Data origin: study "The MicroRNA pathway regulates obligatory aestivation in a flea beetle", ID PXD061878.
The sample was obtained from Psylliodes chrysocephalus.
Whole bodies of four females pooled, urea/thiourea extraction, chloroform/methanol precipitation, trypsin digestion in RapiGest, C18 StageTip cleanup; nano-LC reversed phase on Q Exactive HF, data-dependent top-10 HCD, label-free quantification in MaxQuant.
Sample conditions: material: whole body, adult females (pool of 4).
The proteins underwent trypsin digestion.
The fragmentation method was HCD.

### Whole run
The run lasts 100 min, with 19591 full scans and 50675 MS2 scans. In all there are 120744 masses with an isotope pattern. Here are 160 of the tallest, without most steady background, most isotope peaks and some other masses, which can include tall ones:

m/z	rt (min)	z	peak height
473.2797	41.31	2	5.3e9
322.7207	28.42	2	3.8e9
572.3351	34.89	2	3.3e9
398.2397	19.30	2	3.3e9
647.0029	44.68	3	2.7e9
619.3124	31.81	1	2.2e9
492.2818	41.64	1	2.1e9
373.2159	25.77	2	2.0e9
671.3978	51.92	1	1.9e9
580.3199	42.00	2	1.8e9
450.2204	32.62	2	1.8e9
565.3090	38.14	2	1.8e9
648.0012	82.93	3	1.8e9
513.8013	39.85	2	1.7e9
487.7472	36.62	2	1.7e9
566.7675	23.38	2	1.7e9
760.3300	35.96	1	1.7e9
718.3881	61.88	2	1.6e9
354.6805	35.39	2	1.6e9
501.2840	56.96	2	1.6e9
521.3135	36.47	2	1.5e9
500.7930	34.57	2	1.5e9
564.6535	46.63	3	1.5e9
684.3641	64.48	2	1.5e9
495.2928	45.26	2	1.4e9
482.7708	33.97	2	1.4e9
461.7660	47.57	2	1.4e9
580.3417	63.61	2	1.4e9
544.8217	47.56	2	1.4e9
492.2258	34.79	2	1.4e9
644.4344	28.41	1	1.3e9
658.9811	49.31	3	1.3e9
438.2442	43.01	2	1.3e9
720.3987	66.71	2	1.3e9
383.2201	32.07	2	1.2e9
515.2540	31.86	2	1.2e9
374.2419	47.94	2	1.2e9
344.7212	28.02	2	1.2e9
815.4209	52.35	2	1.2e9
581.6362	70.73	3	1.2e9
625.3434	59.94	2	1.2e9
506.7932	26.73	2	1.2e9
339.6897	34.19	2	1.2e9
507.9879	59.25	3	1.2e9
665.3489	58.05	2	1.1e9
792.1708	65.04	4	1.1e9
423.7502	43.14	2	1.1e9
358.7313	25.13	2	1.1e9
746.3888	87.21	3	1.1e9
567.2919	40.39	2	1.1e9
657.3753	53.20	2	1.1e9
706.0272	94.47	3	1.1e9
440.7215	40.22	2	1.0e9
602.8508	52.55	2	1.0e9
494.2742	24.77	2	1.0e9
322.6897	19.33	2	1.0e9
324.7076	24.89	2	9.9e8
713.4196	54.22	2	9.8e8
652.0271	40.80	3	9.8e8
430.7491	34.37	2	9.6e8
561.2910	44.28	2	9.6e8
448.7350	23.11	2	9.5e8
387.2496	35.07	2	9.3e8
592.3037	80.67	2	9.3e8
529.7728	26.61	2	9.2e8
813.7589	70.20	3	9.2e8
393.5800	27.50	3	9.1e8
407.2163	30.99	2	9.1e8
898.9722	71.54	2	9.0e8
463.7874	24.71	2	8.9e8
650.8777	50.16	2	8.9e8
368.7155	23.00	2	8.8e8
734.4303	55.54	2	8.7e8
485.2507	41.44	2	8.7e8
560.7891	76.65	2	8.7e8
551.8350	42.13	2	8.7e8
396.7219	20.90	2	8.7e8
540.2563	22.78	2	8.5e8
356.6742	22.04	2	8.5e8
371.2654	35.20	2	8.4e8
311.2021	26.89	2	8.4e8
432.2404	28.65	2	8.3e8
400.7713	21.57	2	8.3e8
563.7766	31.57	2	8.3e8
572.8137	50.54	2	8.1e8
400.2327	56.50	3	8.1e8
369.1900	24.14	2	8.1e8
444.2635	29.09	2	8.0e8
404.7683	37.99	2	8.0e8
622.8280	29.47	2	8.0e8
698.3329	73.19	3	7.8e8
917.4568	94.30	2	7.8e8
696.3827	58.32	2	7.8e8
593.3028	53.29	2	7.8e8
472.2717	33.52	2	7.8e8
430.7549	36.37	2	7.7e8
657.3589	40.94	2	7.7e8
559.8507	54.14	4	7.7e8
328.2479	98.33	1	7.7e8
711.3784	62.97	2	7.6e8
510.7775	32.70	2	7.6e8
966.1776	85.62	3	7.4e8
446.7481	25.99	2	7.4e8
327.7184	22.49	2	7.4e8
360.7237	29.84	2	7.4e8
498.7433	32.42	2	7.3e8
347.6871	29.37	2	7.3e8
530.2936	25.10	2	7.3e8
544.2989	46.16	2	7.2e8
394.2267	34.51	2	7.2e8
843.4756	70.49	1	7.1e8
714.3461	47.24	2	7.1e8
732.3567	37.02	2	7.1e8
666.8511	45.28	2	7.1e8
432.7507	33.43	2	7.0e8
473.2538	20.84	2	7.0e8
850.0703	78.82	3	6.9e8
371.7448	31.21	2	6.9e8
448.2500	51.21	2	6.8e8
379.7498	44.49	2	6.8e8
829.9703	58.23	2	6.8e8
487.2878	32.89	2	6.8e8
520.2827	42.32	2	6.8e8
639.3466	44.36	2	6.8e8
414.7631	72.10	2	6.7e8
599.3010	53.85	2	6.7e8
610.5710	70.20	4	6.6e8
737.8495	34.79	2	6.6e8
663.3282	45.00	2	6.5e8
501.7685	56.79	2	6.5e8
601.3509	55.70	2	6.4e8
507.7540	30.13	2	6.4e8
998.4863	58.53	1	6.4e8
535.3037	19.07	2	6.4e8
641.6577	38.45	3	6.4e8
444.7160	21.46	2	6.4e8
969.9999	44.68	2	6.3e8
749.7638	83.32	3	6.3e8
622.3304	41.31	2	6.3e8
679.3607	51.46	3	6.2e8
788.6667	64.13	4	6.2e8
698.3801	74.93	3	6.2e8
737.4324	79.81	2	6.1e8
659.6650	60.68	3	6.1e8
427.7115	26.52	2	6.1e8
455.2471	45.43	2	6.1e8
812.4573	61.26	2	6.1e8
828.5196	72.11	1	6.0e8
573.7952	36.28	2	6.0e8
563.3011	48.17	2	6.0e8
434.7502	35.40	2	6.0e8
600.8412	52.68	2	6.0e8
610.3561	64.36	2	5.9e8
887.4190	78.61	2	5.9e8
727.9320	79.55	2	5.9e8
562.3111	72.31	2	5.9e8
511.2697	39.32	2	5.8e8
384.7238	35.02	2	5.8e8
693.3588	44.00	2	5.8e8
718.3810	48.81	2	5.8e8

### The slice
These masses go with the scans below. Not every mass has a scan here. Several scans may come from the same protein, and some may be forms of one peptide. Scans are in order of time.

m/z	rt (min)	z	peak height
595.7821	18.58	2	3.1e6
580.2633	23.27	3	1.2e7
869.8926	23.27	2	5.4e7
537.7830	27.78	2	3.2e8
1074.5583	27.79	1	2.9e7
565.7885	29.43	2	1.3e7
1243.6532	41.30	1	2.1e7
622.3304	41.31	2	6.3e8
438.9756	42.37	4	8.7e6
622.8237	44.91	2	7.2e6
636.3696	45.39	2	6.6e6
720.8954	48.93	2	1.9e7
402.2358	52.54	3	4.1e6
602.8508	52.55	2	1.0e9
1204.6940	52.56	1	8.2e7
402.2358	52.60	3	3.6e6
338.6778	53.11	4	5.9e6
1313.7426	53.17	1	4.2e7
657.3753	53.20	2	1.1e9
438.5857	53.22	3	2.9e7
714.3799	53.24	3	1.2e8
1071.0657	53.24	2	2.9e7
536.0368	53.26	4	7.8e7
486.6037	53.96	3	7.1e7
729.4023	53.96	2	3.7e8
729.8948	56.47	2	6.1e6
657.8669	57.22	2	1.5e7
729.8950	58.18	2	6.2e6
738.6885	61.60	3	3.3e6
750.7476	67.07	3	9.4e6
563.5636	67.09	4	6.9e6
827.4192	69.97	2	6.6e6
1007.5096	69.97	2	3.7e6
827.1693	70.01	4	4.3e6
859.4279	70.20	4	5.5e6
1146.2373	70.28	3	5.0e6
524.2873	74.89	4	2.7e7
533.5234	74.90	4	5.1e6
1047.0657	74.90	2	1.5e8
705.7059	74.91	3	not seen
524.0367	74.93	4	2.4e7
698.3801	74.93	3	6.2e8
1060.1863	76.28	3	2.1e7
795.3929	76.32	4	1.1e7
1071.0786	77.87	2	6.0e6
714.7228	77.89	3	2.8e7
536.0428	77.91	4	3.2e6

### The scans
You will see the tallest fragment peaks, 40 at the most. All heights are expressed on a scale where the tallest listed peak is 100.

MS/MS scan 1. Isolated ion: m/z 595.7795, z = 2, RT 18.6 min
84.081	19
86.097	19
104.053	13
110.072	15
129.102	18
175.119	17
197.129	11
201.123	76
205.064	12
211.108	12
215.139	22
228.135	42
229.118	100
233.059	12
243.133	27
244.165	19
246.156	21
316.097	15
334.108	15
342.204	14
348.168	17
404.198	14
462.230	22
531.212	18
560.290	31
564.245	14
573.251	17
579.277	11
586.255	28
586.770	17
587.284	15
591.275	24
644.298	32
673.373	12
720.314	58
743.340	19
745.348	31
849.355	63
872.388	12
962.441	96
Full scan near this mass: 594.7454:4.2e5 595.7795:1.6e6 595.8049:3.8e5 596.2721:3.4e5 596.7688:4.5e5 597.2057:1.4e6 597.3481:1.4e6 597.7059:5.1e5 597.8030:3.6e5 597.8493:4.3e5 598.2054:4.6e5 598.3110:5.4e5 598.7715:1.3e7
Sequence: VQ(deam)LEEESEAR (fairly high)
Source protein: Paramyosin (PSYICH_LOCUS13448, A0A9P0GES1)
Fragment matches:
229.118: b_2
962.441: y_8
201.123: a_2
849.355: y_7
720.314: y_6
243.133: internal-Q(deam)L
591.275: y_5
462.230: y_4
215.139: internal-Q(deam)L-28
246.156: y_2
86.097: imm(L/I)
586.770: prec-18(2+)
175.119: y_1
342.204: b_3
211.108: b_2-18

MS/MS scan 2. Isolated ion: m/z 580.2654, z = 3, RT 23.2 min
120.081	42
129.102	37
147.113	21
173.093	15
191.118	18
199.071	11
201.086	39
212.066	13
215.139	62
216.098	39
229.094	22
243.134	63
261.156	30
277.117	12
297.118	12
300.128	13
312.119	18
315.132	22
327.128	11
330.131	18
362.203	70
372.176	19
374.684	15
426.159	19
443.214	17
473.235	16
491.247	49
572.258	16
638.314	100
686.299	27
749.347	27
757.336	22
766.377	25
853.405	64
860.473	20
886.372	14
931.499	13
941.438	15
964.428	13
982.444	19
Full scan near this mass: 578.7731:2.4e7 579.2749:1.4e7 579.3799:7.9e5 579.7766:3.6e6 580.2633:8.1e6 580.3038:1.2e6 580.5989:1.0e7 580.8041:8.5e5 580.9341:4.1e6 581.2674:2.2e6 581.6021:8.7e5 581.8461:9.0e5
Sequence: LEEAEGGAESQFETNK (high)
Source protein: Paramyosin (PSYICH_LOCUS13448, A0A9P0GES1)
Fragment matches:
638.314: y_5
362.203: y_3
853.405: y_7
243.134: b_2
215.139: a_2
491.247: y_4
120.081: imm(F)
216.098: internal-SQ
201.086: internal-EA
129.102: y_1-18
261.156: y_2
749.347: y_6-17
686.299: b_7
766.377: y_6
757.336: b_8
315.132: internal-AEGG
147.113: y_1
982.444: y_8
372.176: b_3
312.119: internal-EEA-18
330.131: internal-EEA
443.214: b_4
572.258: b_5
473.235: y_4-18
173.093: y_3-17(2+)
374.684: y_6-18(2+)
886.372: b_9
964.428: y_8-18
277.117: internal-FE

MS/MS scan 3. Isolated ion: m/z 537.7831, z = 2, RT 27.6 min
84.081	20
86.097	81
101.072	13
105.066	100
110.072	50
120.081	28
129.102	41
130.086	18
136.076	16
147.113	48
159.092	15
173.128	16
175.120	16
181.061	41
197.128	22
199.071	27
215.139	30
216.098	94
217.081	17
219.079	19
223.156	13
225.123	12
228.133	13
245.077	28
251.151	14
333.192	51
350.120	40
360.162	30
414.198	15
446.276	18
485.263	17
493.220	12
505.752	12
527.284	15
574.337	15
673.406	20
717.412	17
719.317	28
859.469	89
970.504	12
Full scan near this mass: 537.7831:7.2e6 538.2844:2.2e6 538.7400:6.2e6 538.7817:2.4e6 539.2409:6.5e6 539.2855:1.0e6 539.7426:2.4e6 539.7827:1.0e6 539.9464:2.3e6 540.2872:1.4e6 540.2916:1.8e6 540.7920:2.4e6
Sequence: SQGEVQIWK (high)
Source protein: Paramyosin (PSYICH_LOCUS13448, A0A9P0GES1)
Fragment matches:
216.098: b_2
859.469: y_7
86.097: imm(L/I)
333.192: y_2
147.113: y_1
129.102: y_1-18
199.071: b_2-17
673.406: y_5
84.081: imm(K-17)
446.276: y_3
130.086: y_1-17
485.263: y_8-18(2+)
414.198: internal-QGEV
159.092: imm(W)
574.337: y_4
101.072: imm(Q)
228.133: internal-VQ
970.504: y_8-17

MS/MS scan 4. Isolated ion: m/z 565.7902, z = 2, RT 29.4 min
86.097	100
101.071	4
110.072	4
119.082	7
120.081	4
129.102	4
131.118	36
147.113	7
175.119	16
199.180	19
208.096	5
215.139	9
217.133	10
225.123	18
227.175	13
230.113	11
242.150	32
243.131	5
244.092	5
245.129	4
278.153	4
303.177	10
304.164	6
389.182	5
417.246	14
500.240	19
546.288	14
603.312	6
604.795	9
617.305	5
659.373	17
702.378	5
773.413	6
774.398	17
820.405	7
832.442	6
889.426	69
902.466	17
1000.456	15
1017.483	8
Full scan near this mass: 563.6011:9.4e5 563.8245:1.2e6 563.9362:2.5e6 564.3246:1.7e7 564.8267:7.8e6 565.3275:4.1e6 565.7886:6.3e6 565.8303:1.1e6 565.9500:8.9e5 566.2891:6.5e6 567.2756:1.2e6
Sequence: LQDDLEIER (high)
Source protein: Paramyosin (PSYICH_LOCUS13448, A0A9P0GES1)
Fragment matches:
86.097: imm(L/I)
889.426: y_7
242.150: b_2
500.240: y_8-18(2+)
225.123: b_2-17
774.398: y_6
659.373: y_5
175.119: y_1
1000.456: y_8-17
417.246: y_3
546.288: y_4
1017.483: y_8
304.164: y_2
244.092: internal-QD
101.071: imm(Q)

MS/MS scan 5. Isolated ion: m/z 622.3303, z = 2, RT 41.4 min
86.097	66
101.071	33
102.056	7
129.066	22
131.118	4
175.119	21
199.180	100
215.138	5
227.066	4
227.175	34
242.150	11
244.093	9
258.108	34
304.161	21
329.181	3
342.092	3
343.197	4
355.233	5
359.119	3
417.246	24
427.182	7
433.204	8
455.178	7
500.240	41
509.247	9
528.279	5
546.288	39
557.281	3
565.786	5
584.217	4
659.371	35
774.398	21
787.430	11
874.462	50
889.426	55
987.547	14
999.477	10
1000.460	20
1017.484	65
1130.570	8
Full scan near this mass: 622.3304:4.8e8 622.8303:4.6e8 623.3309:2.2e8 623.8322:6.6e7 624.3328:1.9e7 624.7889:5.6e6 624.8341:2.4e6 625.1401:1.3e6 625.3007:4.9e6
Compared with scan 4, the neutral mass is about 113.08 Da heavier. Recurring here: scan 4's y_1, y_2, y_3, y_4, y_5, y_6, y_7 and y_8. Moved by the same mass: scan 4's b_2 to 355.233 (b_3 here).
Sequence: LLQDDLEIER (high)
Source protein: Paramyosin (PSYICH_LOCUS13448, A0A9P0GES1)
Fragment matches:
199.180: a_2
86.097: imm(L/I)
1017.484: y_8
889.426: y_7
500.240: y_8-18(2+)
546.288: y_4
659.371: y_5
227.175: b_2
101.071: imm(Q)
417.246: y_3
304.161: y_2
175.119: y_1
774.398: y_6
1000.460: y_8-17
242.150: internal-LQ
999.477: y_8-18
509.247: y_8(2+)
244.093: internal-QD
1130.570: y_9
102.056: imm(E)
528.279: y_4-18
355.233: b_3
565.786: y_9(2+)
359.119: internal-QDD
Likely interfering peptide: GAEISQILEER (2+), giving b_2 129.066, b_3 258.108, y_3 433.204, y_6 787.430, y_7 874.462, y_8 987.547

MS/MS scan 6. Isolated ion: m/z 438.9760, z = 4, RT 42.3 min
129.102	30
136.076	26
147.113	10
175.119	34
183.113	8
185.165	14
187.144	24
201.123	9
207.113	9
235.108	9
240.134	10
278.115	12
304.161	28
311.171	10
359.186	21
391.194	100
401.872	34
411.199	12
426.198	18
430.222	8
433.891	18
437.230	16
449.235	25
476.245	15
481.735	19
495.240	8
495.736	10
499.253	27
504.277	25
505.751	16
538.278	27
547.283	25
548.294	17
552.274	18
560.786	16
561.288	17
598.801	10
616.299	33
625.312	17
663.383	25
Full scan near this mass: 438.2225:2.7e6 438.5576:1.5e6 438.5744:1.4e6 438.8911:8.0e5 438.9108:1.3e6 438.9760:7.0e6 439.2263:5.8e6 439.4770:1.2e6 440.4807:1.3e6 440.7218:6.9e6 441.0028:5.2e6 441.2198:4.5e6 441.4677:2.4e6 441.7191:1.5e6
Sequence: unknown

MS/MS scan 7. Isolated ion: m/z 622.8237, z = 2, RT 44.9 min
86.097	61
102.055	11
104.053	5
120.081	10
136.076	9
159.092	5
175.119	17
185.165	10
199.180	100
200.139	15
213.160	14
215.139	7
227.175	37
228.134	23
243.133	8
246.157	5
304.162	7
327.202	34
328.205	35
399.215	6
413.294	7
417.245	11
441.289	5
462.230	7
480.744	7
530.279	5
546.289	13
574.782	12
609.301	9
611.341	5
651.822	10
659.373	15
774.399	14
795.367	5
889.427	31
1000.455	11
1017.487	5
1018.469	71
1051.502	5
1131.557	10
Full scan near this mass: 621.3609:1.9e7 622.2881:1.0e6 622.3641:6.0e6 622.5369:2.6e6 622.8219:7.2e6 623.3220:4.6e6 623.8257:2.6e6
Against scan 5, this peptide measures about 0.99 Da heavier. The peaks in common include scan 5's b_2, y_1, y_2, y_3, y_4, y_5, y_6 and y_7. Moved by the same mass: that scan's y_8 to 1018.469, y_9 to 1131.557.
Sequence: LLQ(deam)DDLEIER (high)
Source protein: Paramyosin (PSYICH_LOCUS13448, A0A9P0GES1)
Fragment matches:
199.180: a_2
1018.469: y_8
86.097: imm(L/I)
227.175: b_2
889.427: y_7
175.119: y_1
659.373: y_5
774.399: y_6
546.289: y_4
102.055: imm(E)
417.245: y_3
1000.455: y_8-18
1131.557: y_9
243.133: internal-LQ(deam)
215.139: internal-LQ(deam)-28
304.162: y_2

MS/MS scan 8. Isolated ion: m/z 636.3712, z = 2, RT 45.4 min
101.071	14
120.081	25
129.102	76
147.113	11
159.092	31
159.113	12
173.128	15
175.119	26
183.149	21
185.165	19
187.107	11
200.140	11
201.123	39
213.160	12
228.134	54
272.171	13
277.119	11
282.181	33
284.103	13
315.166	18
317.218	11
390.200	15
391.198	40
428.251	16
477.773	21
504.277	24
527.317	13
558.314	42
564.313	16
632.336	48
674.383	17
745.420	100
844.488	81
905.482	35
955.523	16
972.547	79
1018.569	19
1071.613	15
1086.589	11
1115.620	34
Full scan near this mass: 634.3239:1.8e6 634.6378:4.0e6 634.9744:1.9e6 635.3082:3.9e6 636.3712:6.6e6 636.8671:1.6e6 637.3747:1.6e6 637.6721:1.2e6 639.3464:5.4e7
Sequence: LSVQVIQLSER (high)
Source protein: Paramyosin (PSYICH_LOCUS13448, A0A9P0GES1)
Fragment matches:
745.420: y_6
844.488: y_7
972.547: y_8
228.134: internal-VQ
632.336: y_5
201.123: b_2
282.181: b_3-18
175.119: y_1
504.277: y_4
477.773: y_8-18(2+)
185.165: internal-VI-28
315.166: internal-SVQ
428.251: b_4
955.523: y_8-17
1071.613: y_9
173.128: a_2
101.071: imm(Q)
527.317: b_5
213.160: internal-VI
159.113: internal-SV-28
187.107: internal-SV
200.140: internal-VQ-28

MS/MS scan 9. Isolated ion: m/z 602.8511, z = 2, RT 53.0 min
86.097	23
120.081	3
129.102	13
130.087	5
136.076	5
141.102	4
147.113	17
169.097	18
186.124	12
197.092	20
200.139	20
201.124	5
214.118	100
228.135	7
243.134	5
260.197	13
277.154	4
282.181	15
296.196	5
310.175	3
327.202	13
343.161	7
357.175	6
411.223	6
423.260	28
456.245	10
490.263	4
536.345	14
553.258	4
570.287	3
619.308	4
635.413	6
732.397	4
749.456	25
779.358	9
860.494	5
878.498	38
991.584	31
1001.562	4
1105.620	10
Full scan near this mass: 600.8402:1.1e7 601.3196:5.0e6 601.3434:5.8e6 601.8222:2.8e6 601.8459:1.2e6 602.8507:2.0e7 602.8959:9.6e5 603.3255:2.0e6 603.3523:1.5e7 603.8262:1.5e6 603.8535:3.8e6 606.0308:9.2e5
Sequence: VNIENVIYLK (high)
Source protein: Paramyosin (PSYICH_LOCUS13448, A0A9P0GES1)
Fragment matches:
214.118: b_2
878.498: y_7
991.584: y_8
423.260: y_3
749.456: y_6
86.097: imm(L/I)
197.092: b_2-17
200.139: internal-NI-28
147.113: y_1
536.345: y_4
327.202: b_3
129.102: y_1-18
260.197: y_2
186.124: a_2
1105.620: y_9
456.245: b_4
343.161: internal-ENV
228.135: internal-NI
357.175: internal-NIE
635.413: y_5
130.087: y_1-17
243.134: internal-IE
860.494: y_7-18
136.076: imm(Y)
490.263: internal-NVIY
553.258: b_5-17
277.154: internal-IY
570.287: b_5
310.175: b_3-17

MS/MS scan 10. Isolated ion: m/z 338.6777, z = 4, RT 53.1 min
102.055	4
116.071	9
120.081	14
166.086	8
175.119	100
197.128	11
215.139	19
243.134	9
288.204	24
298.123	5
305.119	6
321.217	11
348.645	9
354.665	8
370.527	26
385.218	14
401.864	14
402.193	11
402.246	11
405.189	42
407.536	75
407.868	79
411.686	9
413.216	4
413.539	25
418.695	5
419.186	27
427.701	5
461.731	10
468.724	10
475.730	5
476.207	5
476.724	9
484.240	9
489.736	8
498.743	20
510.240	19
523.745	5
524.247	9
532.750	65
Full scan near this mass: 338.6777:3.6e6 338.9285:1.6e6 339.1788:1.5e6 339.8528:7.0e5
Sequence: LEITVNELNIR with a calcium ion in place of two protons (+37.947 Da) (unlocalised) (fairly high)
Source protein: Paramyosin (PSYICH_LOCUS13448, A0A9P0GES1)
Fragment matches:
175.119: y_1
288.204: y_2
498.743: y_8(2+)
215.139: a_2
385.218: y_3-17
402.246: y_3
243.134: b_2
489.736: y_8-18(2+)
102.055: imm(E)

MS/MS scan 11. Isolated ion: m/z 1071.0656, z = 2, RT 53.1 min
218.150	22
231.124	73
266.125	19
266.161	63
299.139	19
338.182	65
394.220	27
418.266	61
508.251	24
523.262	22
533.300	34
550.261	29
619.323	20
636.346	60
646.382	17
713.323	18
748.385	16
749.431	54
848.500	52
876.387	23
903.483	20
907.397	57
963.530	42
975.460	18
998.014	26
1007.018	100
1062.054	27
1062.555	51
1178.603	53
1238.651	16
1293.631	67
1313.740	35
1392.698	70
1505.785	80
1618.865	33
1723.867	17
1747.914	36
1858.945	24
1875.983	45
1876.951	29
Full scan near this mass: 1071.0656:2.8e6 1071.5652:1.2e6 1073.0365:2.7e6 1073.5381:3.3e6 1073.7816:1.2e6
Sequence: KHQEIIVDFQEQIDSLAK (high)
Source protein: Paramyosin (PSYICH_LOCUS13448, A0A9P0GES1)
Fragment matches:
1007.018: y_17(2+)
1505.785: y_13
1392.698: y_12
1293.631: y_11
266.161: b_2
418.266: y_4
636.346: b_5
749.431: b_6
1178.603: y_10
848.500: b_7
1062.555: prec-17(2+)
1875.983: y_16
963.530: b_8
1747.914: y_15
1618.865: y_14
1062.054: prec-18(2+)
394.220: b_3
998.014: b_17(2+)
508.251: internal-HQEI
1858.945: y_16-17
218.150: y_2
523.262: b_4
619.323: b_5-17
903.483: y_8
266.125: internal-HQ
1723.867: b_14
646.382: y_6
1238.651: b_10
748.385: b_12(2+)

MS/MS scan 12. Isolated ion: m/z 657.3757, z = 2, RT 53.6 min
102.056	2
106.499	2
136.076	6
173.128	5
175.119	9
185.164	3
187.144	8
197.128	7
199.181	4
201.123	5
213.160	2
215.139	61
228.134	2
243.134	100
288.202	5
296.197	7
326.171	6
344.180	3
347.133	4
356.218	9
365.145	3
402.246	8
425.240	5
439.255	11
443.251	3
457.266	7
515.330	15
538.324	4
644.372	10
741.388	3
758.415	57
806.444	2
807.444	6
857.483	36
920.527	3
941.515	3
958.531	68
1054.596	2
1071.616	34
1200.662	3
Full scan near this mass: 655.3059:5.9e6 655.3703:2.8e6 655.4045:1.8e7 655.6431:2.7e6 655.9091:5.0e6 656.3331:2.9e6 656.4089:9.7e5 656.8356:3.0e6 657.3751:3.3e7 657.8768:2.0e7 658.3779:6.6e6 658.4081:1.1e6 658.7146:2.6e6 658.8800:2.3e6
Relative to scan 10, this peptide measures about 37.94 Da lighter. Shared peaks include that scan's b_2, y_1, y_2 and y_3.
Sequence: LEITVNELNIR (high)
Source protein: Paramyosin (PSYICH_LOCUS13448, A0A9P0GES1)
Fragment matches:
243.134: b_2
958.531: y_8
215.139: a_2
758.415: y_6
857.483: y_7
1071.616: y_9
515.330: y_4
439.255: b_4-18
644.372: y_5
175.119: y_1
356.218: b_3
402.246: y_3
457.266: b_4
326.171: internal-EIT-18
173.128: internal-TV-28
288.202: y_2
201.123: internal-TV
538.324: b_5-18
1200.662: y_10
344.180: internal-EIT
741.388: y_6-17
443.251: internal-EITV
1054.596: y_9-17
102.056: imm(E)
228.134: internal-LN

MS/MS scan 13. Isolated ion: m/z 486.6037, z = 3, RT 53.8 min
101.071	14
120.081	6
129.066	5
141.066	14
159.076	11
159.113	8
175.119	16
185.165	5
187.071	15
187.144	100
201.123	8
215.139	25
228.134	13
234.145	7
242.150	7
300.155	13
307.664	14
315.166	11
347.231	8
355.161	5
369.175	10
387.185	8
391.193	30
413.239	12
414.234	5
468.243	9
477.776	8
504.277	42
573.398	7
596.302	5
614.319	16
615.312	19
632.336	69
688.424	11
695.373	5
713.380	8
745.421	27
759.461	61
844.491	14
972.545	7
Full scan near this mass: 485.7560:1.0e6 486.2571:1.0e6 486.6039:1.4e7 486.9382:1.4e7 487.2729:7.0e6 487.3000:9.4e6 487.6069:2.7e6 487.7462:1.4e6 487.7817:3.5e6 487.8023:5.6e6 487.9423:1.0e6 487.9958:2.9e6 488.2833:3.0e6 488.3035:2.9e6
Compared with scan 8, the neutral mass is about 186.06 Da heavier. Shared peaks include that scan's y_1, y_4, y_5, y_6, y_7 and y_8. Moved by the same mass: that scan's b_2 to 387.185 (b_4 here), b_4 to 614.319 (b_6 here), b_5 to 713.380 (b_7 here).
Sequence: ADLSVQVIQLSER (high)
Source protein: Paramyosin (PSYICH_LOCUS13448, A0A9P0GES1)
Fragment matches:
632.336: y_5
504.277: y_4
391.193: y_3
745.421: y_6
615.312: y_5-17
175.119: y_1
614.319: b_6
187.071: b_2
844.491: y_7
307.664: y_5-18(2+)
101.071: imm(Q)
300.155: b_3
228.134: internal-VQ
159.076: a_2
315.166: internal-SVQ
369.175: b_4-18
468.243: b_5-18
387.185: b_4
477.776: y_8-18(2+)
201.123: internal-LS
713.380: b_7
242.150: internal-IQ
972.545: y_8
596.302: b_6-18
695.373: b_7-18
414.234: y_7-17(2+)

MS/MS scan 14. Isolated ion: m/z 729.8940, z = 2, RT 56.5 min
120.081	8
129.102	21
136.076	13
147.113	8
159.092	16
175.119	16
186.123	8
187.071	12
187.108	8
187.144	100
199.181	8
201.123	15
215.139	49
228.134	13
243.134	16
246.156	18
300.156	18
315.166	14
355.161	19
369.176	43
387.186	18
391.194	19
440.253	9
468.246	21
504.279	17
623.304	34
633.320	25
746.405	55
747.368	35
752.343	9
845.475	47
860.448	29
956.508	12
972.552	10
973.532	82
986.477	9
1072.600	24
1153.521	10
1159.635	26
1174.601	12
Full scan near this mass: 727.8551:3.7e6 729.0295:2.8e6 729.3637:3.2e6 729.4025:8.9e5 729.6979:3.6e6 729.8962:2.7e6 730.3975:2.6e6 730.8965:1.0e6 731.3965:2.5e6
Against scan 13, this peptide measures about 0.98 Da heavier. The peaks in common include that scan's b_2, b_3, b_4, y_1, y_3 and y_4. Shifted by that mass: that scan's y_5 to 633.320, y_6 to 746.405, y_7 to 845.475, y_8 to 973.532.
Sequence: ADLSVQVIQ(deam)LSER (high)
Source protein: Paramyosin (PSYICH_LOCUS13448, A0A9P0GES1)
Fragment matches:
973.532: y_8
746.405: y_6
215.139: internal-IQ(deam)-28
845.475: y_7
369.176: b_4-18
1159.635: y_10
633.320: y_5
1072.600: y_9
468.246: b_5-18
391.194: y_3
387.186: b_4
300.156: b_3
504.279: y_4
175.119: y_1
243.134: internal-IQ(deam)
201.123: internal-LS
315.166: internal-SVQ
228.134: internal-VQ
187.071: b_2
956.508: y_8-17
187.108: internal-SV

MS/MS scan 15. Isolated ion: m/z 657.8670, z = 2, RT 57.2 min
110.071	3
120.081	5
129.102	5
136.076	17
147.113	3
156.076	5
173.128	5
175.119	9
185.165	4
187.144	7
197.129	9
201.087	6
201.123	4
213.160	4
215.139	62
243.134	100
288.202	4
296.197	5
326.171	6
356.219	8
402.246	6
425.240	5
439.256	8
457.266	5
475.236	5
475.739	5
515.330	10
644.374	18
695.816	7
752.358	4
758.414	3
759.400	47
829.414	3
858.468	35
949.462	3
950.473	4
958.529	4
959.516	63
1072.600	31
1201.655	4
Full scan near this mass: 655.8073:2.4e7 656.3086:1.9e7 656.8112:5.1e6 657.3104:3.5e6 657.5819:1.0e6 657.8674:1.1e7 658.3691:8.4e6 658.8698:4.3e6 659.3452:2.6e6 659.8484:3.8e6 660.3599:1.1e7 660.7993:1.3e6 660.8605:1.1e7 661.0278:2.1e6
Relative to scan 12, this peptide measures about 0.98 Da heavier. Recurring here: scan 12's b_2, b_3, b_4, y_1, y_2, y_3, y_4 and y_5. Shifted by that mass: scan 12's y_6 to 759.400, y_7 to 858.468, y_8 to 959.516, y_9 to 1072.600.
Sequence: LEITVN(deam)ELNIR (high)
Source protein: Paramyosin (PSYICH_LOCUS13448, A0A9P0GES1)
Fragment matches:
243.134: b_2
959.516: y_8
215.139: a_2
759.400: y_6
858.468: y_7
1072.600: y_9
644.374: y_5
515.330: y_4
175.119: y_1
439.256: b_4-18
356.219: b_3
402.246: y_3
457.266: b_4
173.128: internal-TV-28
201.123: internal-TV
288.202: y_2

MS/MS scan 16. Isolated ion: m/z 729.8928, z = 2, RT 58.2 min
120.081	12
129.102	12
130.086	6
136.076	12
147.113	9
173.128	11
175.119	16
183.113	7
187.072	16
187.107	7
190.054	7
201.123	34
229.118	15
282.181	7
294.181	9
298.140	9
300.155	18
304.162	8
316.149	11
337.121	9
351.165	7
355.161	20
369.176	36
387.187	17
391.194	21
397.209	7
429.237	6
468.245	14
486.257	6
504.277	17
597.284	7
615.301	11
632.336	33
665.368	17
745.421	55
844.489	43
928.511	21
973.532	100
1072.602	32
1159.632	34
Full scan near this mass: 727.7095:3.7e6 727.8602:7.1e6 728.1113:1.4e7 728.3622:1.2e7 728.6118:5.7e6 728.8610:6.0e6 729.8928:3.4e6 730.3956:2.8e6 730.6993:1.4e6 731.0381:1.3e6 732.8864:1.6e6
The same precursor as scan 14, but 2 min later. A modification may sit on another residue here, which would move the fragments between the two sites. Shared peaks include scan 14's b_3, b_4, y_1, y_3, y_4, y_8, y_9 and y_10.
Sequence: ADLSVQ(deam)VIQLSER (high)
Source protein: Paramyosin (PSYICH_LOCUS13448, A0A9P0GES1)
Fragment matches:
973.532: y_8
745.421: y_6
844.489: y_7
369.176: b_4-18
1159.632: y_10
201.123: internal-LS
632.336: y_5
1072.602: y_9
391.194: y_3
300.155: b_3
387.187: b_4
504.277: y_4
187.072: b_2
175.119: y_1
229.118: internal-DL
468.245: b_5-18
316.149: internal-DLS
615.301: b_6
173.128: internal-LS-28
298.140: internal-DLS-18
304.162: y_2
187.107: internal-SV
183.113: internal-LS-18
597.284: b_6-18
429.237: internal-LSVQ(deam)
486.257: b_5

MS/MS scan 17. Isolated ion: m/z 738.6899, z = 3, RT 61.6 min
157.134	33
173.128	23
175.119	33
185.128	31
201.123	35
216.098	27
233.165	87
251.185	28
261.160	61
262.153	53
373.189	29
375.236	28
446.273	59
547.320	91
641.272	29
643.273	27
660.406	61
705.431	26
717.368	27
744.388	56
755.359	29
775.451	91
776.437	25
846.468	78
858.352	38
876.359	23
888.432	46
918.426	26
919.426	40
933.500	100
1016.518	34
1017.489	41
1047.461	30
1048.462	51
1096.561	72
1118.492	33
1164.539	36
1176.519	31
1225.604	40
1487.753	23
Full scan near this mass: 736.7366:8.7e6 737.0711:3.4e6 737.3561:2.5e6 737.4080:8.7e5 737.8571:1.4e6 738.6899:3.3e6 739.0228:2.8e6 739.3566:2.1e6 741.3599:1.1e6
Sequence: SSGSAGGADVSIEYSADLTALSR (high)
Source protein: Paramyosin (PSYICH_LOCUS13448, A0A9P0GES1)
Fragment matches:
933.500: y_9
547.320: y_5
846.468: y_8
1096.561: y_10
660.406: y_6
446.273: y_4
262.153: y_2
1225.604: y_11
858.352: b_11-18
201.123: internal-SI
175.119: y_1
157.134: internal-AL-28
1118.492: b_13
185.128: internal-AL
375.236: y_3
216.098: internal-GSA
173.128: internal-SI-28
876.359: b_11

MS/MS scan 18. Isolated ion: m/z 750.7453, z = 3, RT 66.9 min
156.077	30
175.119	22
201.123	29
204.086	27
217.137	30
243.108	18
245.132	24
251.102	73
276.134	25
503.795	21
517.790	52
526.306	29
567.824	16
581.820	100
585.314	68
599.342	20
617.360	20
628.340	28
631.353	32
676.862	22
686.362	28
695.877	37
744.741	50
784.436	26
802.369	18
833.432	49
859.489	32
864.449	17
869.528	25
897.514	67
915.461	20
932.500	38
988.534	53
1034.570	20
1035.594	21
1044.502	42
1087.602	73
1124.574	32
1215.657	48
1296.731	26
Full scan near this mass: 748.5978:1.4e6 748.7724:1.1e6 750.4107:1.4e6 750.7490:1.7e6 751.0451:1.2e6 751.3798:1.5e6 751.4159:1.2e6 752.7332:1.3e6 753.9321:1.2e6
Sequence: RSILEANLHQVEIELESIR isolated at M+1 (high)
Source protein: Paramyosin (PSYICH_LOCUS13448, A0A9P0GES1)
Fragment matches:
581.820: b_10(2+)
1087.602: y_9
897.514: b_8
988.534: y_8
517.790: b_9(2+)
744.741: prec-17(3+)
1215.657: y_10
695.877: b_12(2+)
859.489: y_7
631.353: b_11(2+)
201.123: internal-SI
784.436: b_7
676.862: y_11(2+)
175.119: y_1
1034.570: b_9
617.360: y_5

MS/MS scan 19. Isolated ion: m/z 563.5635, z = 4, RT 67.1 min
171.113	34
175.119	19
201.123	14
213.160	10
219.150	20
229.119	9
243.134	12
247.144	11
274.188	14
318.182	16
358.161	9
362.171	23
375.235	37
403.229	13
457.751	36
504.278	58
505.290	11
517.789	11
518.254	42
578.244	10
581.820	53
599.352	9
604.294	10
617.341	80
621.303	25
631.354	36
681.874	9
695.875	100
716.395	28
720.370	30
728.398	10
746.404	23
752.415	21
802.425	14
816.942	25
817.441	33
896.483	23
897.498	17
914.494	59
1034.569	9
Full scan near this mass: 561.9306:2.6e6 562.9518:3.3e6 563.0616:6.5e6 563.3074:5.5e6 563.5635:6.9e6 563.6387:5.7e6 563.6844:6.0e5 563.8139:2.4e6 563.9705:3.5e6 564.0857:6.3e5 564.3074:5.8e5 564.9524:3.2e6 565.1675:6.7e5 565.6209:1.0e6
Sequence: RSILEANLHQVEIELESIR isolated at M+2 (high)
Source protein: Paramyosin (PSYICH_LOCUS13448, A0A9P0GES1)
Fragment matches:
695.875: b_12(2+)
504.278: y_4
581.820: b_10(2+)
375.235: y_3
631.354: b_11(2+)
817.441: b_14(2+) M+1
816.942: b_14(2+)
746.404: y_6
752.415: b_13(2+)
175.119: y_1
201.123: internal-SI
243.134: internal-LE
517.789: b_9(2+)
728.398: y_6-18
599.352: b_5
1034.569: b_9
229.119: internal-VE

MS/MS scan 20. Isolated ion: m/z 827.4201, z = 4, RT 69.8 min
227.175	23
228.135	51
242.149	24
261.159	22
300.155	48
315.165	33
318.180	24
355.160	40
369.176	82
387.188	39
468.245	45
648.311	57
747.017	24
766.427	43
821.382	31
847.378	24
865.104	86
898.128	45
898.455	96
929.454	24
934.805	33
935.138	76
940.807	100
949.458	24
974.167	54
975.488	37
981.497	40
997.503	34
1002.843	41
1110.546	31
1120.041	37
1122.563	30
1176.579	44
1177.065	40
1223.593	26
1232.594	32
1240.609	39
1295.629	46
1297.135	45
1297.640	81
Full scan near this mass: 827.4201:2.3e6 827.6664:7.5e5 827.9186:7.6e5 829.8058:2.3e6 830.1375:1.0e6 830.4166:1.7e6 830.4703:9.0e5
Sequence: ADLSVQVIQLSERLEEAEGGAESQFETNKK isolated at M+1 (fairly high)
Source protein: Paramyosin (PSYICH_LOCUS13448, A0A9P0GES1)
Fragment matches:
940.807: y_25(3+)
898.455: y_24(3+) M+1
865.104: y_23(3+)
369.176: b_4-18
1297.640: y_23(2+) M+1
648.311: y_12(2+)
228.135: internal-VQ
300.155: b_3
1295.629: y_12
1297.135: y_23(2+)
898.128: y_24(3+)
468.245: b_5-18
1176.579: y_21(2+)
1002.843: y_27(3+)
981.497: y_8
1240.609: y_22(2+)
387.188: b_4
1120.041: y_20(2+)
997.503: b_18-17(2+)
315.165: internal-SVQ
1110.546: y_9
747.017: y_20(3+)
242.149: internal-IQ

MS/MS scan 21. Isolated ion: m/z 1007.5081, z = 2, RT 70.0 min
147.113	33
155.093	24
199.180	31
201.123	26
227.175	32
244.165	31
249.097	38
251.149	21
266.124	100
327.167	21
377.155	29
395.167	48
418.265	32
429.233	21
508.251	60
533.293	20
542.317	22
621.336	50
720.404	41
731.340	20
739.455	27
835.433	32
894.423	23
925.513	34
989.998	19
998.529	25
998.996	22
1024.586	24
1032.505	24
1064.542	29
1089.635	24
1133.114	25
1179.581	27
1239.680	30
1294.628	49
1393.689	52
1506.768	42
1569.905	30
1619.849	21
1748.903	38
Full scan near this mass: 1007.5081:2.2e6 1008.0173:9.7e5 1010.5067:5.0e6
Sequence: HQEIIVDFQ(deam)EQIDSLAK (low); alternatively HQEIIVDFQEQ(deam)IDSLAK (low)
Source protein: Paramyosin (PSYICH_LOCUS13448, A0A9P0GES1)
Fragment matches (best match):
266.124: b_2
508.251: b_4
1393.689: y_12
621.336: b_5
1294.628: y_11
395.167: b_3
1506.768: y_13
720.404: b_6
1748.903: y_15
249.097: b_2-17
147.113: y_1
418.265: y_4
835.433: b_7
227.175: internal-II
199.180: internal-II-28
377.155: b_3-18
1179.581: y_10
201.123: y_2-17
998.996: prec-17(2+)
429.233: internal-IDSL
1619.849: y_14
533.293: y_5

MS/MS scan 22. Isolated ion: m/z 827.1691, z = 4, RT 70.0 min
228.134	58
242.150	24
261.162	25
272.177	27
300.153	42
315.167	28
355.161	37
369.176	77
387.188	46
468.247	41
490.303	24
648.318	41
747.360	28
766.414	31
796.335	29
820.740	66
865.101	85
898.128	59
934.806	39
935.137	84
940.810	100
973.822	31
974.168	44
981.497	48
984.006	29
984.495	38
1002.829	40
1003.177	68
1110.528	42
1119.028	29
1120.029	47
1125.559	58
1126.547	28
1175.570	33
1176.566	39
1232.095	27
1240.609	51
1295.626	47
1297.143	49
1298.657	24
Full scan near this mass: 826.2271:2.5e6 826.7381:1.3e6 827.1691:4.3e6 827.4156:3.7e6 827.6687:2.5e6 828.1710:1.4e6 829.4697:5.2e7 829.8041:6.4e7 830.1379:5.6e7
Sequence: ADLSVQVIQLSERLEEAEGGAESQFETNKK (fairly high)
Source protein: Paramyosin (PSYICH_LOCUS13448, A0A9P0GES1)
Fragment matches:
940.810: y_25(3+)
865.101: y_23(3+)
369.176: b_4-18
898.128: y_24(3+)
228.134: internal-VQ
1240.609: y_22(2+)
1297.143: y_23(2+)
981.497: y_8
1120.029: y_20(2+)
1295.626: y_12
387.188: b_4
300.153: b_3
1110.528: y_9
648.318: y_12(2+)
468.247: b_5-18
1002.829: y_27(3+)
1176.566: y_21(2+)
766.414: y_6
973.822: y_26(3+)
315.167: internal-SVQ
1232.095: y_22-17(2+)
490.303: y_4
242.150: internal-IQ

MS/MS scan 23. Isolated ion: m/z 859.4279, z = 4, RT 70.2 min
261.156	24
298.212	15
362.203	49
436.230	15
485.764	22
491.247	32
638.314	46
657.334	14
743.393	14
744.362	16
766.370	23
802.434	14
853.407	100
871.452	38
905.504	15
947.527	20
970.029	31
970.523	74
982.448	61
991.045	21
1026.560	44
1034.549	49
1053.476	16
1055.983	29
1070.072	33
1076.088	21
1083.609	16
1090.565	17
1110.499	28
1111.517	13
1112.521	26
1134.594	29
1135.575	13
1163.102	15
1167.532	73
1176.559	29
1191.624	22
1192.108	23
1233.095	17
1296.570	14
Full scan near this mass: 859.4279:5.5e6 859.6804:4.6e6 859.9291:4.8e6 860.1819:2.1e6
Relative to scan 2, this peptide measures about 1695.91 Da heavier. Shared peaks include scan 2's y_2, y_3, y_4, y_5, y_6, y_7 and y_8.
Sequence: EKADLSVQVIQLSERLEEAEGGAESQFETNK (high)
Source protein: Paramyosin (PSYICH_LOCUS13448, A0A9P0GES1)
Fragment matches:
853.407: y_7
970.523: b_9
1167.532: y_11
982.448: y_8
362.203: y_3
1034.549: b_18(2+)
638.314: y_5
871.452: b_8
1070.072: b_19(2+)
491.247: y_4
970.029: b_17(2+)
1134.594: b_20(2+)
1055.983: y_19(2+)
1176.559: y_21(2+)
1110.499: y_10
1112.521: y_20(2+)
261.156: y_2
766.370: y_6
485.764: b_9(2+)
1233.095: y_22(2+)
1083.609: b_10
1053.476: y_9
905.504: b_16(2+)
436.230: b_8(2+)
1163.102: b_21(2+)
743.393: b_7
1296.570: y_12

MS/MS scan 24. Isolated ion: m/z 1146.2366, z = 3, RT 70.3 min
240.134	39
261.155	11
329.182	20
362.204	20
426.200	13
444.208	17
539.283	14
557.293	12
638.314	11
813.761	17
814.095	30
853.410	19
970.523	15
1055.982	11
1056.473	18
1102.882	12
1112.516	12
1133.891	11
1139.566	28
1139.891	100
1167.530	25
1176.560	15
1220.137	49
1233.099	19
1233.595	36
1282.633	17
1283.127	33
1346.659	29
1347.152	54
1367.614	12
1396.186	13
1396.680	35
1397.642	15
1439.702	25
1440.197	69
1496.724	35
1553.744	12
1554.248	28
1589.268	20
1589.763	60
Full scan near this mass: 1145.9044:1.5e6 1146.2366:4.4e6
Sequence: EKADLSVQVIQLSERLEEAEGGAESQFETNK isolated at M+2 (medium); alternatively EKADLSVQ(deam)VIQLSERLEEAEGGAESQFETNK isolated at M+1 (very low); alternatively EKADLSVQVIQ(deam)LSERLEEAEGGAESQFETNK isolated at M+1 (very low)
Source protein: Paramyosin (PSYICH_LOCUS13448, A0A9P0GES1)
Fragment matches (best match):
1139.891: prec-17(3+)
1440.197: y_26(2+) M+1
1589.763: y_29(2+) M+1
1347.152: y_24(2+) M+1
240.134: b_2-18
1233.595: y_22(2+) M+1
1396.680: y_25(2+) M+1
1283.127: b_24-17(2+)
1346.659: y_24(2+)
1554.248: y_28(2+) M+1
1139.566: prec-18(3+)
1167.530: y_11
1439.702: y_26(2+)
362.204: y_3
329.182: b_3
1589.268: y_29(2+)
853.410: y_7
1233.099: y_22(2+)
1282.633: y_23(2+)
444.208: b_4
970.523: b_9
1176.560: y_21(2+)
539.283: b_5-18
1396.186: y_25(2+)
426.200: b_4-18
1553.744: y_28(2+)
1367.614: y_13
557.293: b_5
1112.516: y_20(2+)
1055.982: y_19(2+)
638.314: y_5
261.155: y_2

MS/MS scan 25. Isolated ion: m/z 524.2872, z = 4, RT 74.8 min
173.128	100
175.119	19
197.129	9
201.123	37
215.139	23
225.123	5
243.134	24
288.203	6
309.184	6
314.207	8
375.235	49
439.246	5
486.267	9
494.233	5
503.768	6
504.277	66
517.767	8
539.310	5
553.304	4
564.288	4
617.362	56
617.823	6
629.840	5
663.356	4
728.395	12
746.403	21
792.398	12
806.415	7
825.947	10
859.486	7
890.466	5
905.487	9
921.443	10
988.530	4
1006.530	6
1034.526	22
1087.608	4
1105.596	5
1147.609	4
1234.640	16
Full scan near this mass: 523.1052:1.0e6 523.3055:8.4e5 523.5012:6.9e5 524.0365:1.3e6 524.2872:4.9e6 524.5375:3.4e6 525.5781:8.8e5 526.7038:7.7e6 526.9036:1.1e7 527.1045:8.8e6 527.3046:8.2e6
Sequence: SILEANLHQVEIELESIR isolated at M+1 (high)
Source protein: Paramyosin (PSYICH_LOCUS13448, A0A9P0GES1)
Fragment matches:
173.128: a_2
504.277: y_4
617.362: y_5
375.235: y_3
201.123: b_2
243.134: internal-LE
215.139: internal-LE-28
746.403: y_6
175.119: y_1
1234.640: b_11
728.395: y_6-18
825.947: y_14(2+)
486.267: y_4-18
314.207: b_3
859.486: y_7
503.768: b_9(2+)
1006.530: b_9
288.203: y_2
617.823: b_11(2+)
309.184: y_5(2+)
890.466: y_15(2+)
225.123: internal-LE-18
1105.596: b_10
494.233: internal-HQVE
1087.608: y_9
988.530: y_8
553.304: b_10(2+)

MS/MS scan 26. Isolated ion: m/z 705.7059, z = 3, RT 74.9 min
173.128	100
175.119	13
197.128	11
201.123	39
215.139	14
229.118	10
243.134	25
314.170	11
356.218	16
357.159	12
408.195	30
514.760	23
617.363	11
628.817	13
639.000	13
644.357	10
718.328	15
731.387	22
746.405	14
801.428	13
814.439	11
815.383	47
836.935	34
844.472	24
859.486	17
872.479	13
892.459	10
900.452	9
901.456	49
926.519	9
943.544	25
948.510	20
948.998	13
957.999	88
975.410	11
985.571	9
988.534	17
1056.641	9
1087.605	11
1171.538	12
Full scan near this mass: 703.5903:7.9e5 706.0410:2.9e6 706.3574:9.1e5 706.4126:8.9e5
Sequence: unassigned

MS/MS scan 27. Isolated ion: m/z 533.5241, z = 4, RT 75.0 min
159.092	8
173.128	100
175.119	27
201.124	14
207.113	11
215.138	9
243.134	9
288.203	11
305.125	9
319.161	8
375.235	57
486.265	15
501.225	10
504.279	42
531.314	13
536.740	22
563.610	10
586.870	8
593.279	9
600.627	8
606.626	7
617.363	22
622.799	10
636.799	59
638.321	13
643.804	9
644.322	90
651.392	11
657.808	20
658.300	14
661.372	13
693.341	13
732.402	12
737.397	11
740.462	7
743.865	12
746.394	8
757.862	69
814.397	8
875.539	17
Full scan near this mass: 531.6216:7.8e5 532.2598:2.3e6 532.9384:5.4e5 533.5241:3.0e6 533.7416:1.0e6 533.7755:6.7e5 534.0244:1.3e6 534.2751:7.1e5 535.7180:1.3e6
Sequence: SILEANLHQVEIELESIR and a calcium ion in place of two protons (+37.947 Da), position not fixed by the fragments (fairly high)
Source protein: Paramyosin (PSYICH_LOCUS13448, A0A9P0GES1)
Fragment matches:
173.128: a_2
644.322: y_16(3+)
757.862: b_13(2+)
636.799: b_11(2+)
375.235: y_3
504.279: y_4
175.119: y_1
617.363: y_5
486.265: y_4-18
201.124: b_2
693.341: b_12(2+)
288.203: y_2
215.138: internal-EI-28
243.134: internal-EI
814.397: b_14(2+)
746.394: y_6
606.626: y_15(3+)

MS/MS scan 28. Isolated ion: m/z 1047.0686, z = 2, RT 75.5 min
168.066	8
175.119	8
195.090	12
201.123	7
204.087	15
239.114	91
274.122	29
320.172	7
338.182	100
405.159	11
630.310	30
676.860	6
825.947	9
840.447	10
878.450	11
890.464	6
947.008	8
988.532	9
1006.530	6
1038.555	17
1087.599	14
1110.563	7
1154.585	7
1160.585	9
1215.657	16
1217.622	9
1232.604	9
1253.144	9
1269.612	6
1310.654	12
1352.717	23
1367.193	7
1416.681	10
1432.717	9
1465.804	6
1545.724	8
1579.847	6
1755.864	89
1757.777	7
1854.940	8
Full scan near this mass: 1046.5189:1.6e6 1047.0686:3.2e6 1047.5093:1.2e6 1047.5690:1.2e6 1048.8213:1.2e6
Sequence: SILEANLHQVEIELESIR (high)
Source protein: Paramyosin (PSYICH_LOCUS13448, A0A9P0GES1)
Fragment matches:
1352.717: y_11
1038.555: prec-17(2+)
1215.657: y_10
1087.599: y_9
825.947: y_14(2+)
1217.622: b_11-17
988.532: y_8
175.119: y_1
947.008: y_16(2+)
201.123: b_2
1006.530: b_9
1465.804: y_12
676.860: y_11(2+)
890.464: y_15(2+)
1579.847: y_13

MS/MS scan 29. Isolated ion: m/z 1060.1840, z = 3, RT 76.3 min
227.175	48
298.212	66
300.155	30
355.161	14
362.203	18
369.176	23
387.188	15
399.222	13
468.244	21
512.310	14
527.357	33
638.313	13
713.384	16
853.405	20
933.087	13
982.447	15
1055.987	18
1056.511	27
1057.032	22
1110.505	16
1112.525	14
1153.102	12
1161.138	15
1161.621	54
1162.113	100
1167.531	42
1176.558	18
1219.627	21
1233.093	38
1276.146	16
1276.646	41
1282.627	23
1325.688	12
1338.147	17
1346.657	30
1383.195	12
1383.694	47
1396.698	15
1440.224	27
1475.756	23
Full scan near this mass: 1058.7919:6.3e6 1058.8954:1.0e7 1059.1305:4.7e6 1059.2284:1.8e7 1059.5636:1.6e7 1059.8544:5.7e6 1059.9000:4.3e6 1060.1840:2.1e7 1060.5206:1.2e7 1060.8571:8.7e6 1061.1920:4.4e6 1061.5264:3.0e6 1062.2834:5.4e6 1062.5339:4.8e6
Sequence: ADLSVQVIQLSERLEEAEGGAESQFETNK isolated at M+1 (fairly high)
Source protein: Paramyosin (PSYICH_LOCUS13448, A0A9P0GES1)
Fragment matches:
1167.531: y_11
1233.093: y_22(2+)
300.155: b_3
1346.657: y_24(2+)
369.176: b_4-18
1282.627: y_23(2+)
468.244: b_5-18
853.405: y_7
1055.987: y_19(2+)
1176.558: y_21(2+)
362.203: y_3
1338.147: y_24-17(2+)
713.384: b_7
1110.505: y_10
982.447: y_8
387.188: b_4
1112.525: y_20(2+)
638.313: y_5

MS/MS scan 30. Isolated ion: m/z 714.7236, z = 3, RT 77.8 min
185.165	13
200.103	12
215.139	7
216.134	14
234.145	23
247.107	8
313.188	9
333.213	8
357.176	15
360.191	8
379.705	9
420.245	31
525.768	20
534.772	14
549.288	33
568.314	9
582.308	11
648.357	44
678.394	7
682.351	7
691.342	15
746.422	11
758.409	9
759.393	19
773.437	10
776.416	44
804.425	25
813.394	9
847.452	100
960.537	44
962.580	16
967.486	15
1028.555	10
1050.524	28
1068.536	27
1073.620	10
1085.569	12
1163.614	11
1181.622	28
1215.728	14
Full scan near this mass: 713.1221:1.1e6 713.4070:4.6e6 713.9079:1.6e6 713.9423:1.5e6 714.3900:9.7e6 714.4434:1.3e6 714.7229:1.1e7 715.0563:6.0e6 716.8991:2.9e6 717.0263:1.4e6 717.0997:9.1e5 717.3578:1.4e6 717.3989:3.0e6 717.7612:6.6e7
Sequence: SKFQAEIYTLIAQVESVSK isolated at M+1 (high)
Source protein: Paramyosin (PSYICH_LOCUS13448, A0A9P0GES1)
Fragment matches:
847.452: y_8
960.537: y_9
776.416: y_7
648.357: y_6
549.288: y_5
420.245: y_4
1181.622: b_10
1050.524: b_9-18
1068.536: b_9
804.425: b_7
234.145: y_2
525.768: b_9-18(2+)
759.393: y_7-17
691.342: b_6
357.176: internal-QVE
967.486: b_8
216.134: b_2
534.772: b_9(2+)
200.103: internal-QA
582.308: b_10-18(2+)
1163.614: b_10-18
1073.620: y_10
379.705: y_7-18(2+)
758.409: y_7-18
313.188: internal-IAQ
333.213: y_3
215.139: internal-TL

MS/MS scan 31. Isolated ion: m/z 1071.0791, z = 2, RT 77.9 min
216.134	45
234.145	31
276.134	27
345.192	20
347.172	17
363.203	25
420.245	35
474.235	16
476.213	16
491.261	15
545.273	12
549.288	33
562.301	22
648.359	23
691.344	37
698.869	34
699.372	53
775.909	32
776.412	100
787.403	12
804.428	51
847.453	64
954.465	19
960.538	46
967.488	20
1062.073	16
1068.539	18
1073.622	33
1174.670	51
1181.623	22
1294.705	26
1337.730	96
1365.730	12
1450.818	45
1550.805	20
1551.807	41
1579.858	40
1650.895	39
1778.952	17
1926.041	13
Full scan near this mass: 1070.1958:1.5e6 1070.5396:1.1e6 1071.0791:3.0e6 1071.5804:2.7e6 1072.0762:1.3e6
Sequence: SKFQAEIYTLIAQVESVSK (high)
Source protein: Paramyosin (PSYICH_LOCUS13448, A0A9P0GES1)
Fragment matches:
776.412: y_7
1337.730: y_12
847.453: y_8
804.428: b_7
1174.670: y_11
960.538: y_9
216.134: b_2
1450.818: y_13
1579.858: y_14
1650.895: y_15
691.344: b_6
420.245: y_4
1073.622: y_10
549.288: y_5
234.145: y_2
276.134: internal-FQ
1294.705: b_11
363.203: b_3
648.359: y_6
562.301: b_5
1181.623: b_10
345.192: b_3-18
967.488: b_8
1068.539: b_9
1778.952: y_16
347.172: internal-FQA
474.235: b_4-17
476.213: internal-FQAE
1062.073: prec-18(2+)
491.261: b_4
545.273: b_5-17
787.403: b_7-17

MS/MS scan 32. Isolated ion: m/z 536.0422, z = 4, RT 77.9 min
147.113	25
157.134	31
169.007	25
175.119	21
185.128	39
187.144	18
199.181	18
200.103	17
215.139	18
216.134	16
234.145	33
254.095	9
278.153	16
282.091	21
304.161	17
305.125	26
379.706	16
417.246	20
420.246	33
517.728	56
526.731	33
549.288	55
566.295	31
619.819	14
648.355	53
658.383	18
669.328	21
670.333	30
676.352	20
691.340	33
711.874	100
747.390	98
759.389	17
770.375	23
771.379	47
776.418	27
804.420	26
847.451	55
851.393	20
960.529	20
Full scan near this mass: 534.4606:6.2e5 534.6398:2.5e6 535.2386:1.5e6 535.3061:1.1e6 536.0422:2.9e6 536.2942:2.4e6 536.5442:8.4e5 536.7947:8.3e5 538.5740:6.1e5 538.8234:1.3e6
The same neutral mass as scan 31, in a different charge state and at about the same time. The peaks in common include scan 31's b_7, y_2, y_4, y_5, y_6, y_7, y_8 and y_9.
Sequence: SKFQAEIYTLIAQVESVSK (high)
Source protein: Paramyosin (PSYICH_LOCUS13448, A0A9P0GES1)
Fragment matches:
549.288: y_5
847.451: y_8
648.355: y_6
185.128: internal-IA
420.246: y_4
691.340: b_6
234.145: y_2
157.134: internal-IA-28
776.418: y_7
804.420: b_7
147.113: y_1
960.529: y_9
215.139: internal-TL
187.144: internal-TL-28
200.103: internal-QA
759.389: y_7-17
216.134: b_2
379.706: y_7-18(2+)

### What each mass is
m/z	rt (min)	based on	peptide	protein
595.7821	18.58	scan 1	VQ(deam)LEEESEAR	Paramyosin (A0A9P0GES1)
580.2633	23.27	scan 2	LEEAEGGAESQFETNK	Paramyosin (A0A9P0GES1)
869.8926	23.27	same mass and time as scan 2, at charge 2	LEEAEGGAESQFETNK	Paramyosin (A0A9P0GES1)
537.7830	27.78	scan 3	SQGEVQIWK	Paramyosin (A0A9P0GES1)
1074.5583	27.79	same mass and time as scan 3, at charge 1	SQGEVQIWK	Paramyosin (A0A9P0GES1)
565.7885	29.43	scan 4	LQDDLEIER	Paramyosin (A0A9P0GES1)
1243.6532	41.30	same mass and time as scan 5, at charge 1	LLQDDLEIER	Paramyosin (A0A9P0GES1)
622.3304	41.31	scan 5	LLQDDLEIER	Paramyosin (A0A9P0GES1)
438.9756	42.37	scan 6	not assigned	-
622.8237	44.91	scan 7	LLQ(deam)DDLEIER	Paramyosin (A0A9P0GES1)
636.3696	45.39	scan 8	LSVQVIQLSER	Paramyosin (A0A9P0GES1)
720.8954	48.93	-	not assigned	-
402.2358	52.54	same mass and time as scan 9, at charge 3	VNIENVIYLK	Paramyosin (A0A9P0GES1)
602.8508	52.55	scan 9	VNIENVIYLK	Paramyosin (A0A9P0GES1)
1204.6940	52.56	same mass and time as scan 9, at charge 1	VNIENVIYLK	Paramyosin (A0A9P0GES1)
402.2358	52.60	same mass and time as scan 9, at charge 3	VNIENVIYLK	Paramyosin (A0A9P0GES1)
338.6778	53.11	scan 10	LEITVNELNIR with a calcium ion in place of two protons (+37.947 Da); the site is not settled	Paramyosin (A0A9P0GES1)
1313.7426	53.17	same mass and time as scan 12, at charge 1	LEITVNELNIR	Paramyosin (A0A9P0GES1)
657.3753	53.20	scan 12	LEITVNELNIR	Paramyosin (A0A9P0GES1)
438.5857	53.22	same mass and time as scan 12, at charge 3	LEITVNELNIR	Paramyosin (A0A9P0GES1)
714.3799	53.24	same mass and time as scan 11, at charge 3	KHQEIIVDFQEQIDSLAK	Paramyosin (A0A9P0GES1)
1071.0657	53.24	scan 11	KHQEIIVDFQEQIDSLAK	Paramyosin (A0A9P0GES1)
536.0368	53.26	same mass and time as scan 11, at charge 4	KHQEIIVDFQEQIDSLAK	Paramyosin (A0A9P0GES1)
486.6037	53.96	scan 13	ADLSVQVIQLSER	Paramyosin (A0A9P0GES1)
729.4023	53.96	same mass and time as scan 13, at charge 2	ADLSVQVIQLSER	Paramyosin (A0A9P0GES1)
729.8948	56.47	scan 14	ADLSVQVIQ(deam)LSER	Paramyosin (A0A9P0GES1)
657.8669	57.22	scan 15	LEITVN(deam)ELNIR	Paramyosin (A0A9P0GES1)
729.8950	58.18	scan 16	ADLSVQ(deam)VIQLSER	Paramyosin (A0A9P0GES1)
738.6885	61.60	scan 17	SSGSAGGADVSIEYSADLTALSR	Paramyosin (A0A9P0GES1)
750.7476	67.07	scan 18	RSILEANLHQVEIELESIR isolated at M+1	Paramyosin (A0A9P0GES1)
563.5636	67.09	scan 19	RSILEANLHQVEIELESIR isolated at M+2	Paramyosin (A0A9P0GES1)
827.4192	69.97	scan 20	ADLSVQVIQLSERLEEAEGGAESQFETNKK isolated at M+1	Paramyosin (A0A9P0GES1)
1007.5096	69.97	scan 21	HQEIIVDFQ(deam)EQIDSLAK (site uncertain)	Paramyosin (A0A9P0GES1)
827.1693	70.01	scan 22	ADLSVQVIQLSERLEEAEGGAESQFETNKK	Paramyosin (A0A9P0GES1)
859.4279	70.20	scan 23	EKADLSVQVIQLSERLEEAEGGAESQFETNK	Paramyosin (A0A9P0GES1)
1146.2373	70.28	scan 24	EKADLSVQVIQLSERLEEAEGGAESQFETNK isolated at M+2 (uncertain)	Paramyosin (A0A9P0GES1)
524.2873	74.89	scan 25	SILEANLHQVEIELESIR isolated at M+1	Paramyosin (A0A9P0GES1)
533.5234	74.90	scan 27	SILEANLHQVEIELESIR with a calcium ion in place of two protons (+37.947 Da); the site is not settled	Paramyosin (A0A9P0GES1)
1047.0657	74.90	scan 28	SILEANLHQVEIELESIR	Paramyosin (A0A9P0GES1)
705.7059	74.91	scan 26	not assigned	-
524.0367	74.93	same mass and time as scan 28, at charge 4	SILEANLHQVEIELESIR	Paramyosin (A0A9P0GES1)
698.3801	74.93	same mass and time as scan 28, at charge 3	SILEANLHQVEIELESIR	Paramyosin (A0A9P0GES1)
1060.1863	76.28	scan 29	ADLSVQVIQLSERLEEAEGGAESQFETNK isolated at M+1	Paramyosin (A0A9P0GES1)
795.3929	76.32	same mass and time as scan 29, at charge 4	ADLSVQVIQLSERLEEAEGGAESQFETNK isolated at M+1	Paramyosin (A0A9P0GES1)
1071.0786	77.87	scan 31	SKFQAEIYTLIAQVESVSK	Paramyosin (A0A9P0GES1)
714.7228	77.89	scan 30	SKFQAEIYTLIAQVESVSK isolated at M+1	Paramyosin (A0A9P0GES1)
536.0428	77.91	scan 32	SKFQAEIYTLIAQVESVSK	Paramyosin (A0A9P0GES1)

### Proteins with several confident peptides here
- Scans 1, 2, 3, 4, 5, 7, 8, 9, 10, 11, 12, 13, 14, 15, 16, 17, 18, 19, 20, 21, 22, 23, 24, 25, 27, 28, 29, 30, 31 and 32: 18 peptides of Paramyosin (PSYICH_LOCUS13448, A0A9P0GES1). These scans cover residues 16-38, 45-54, 63-94, 123-140, 150-168, 180-190, 224-233, 254-282 and 292-300 of its 878 residues.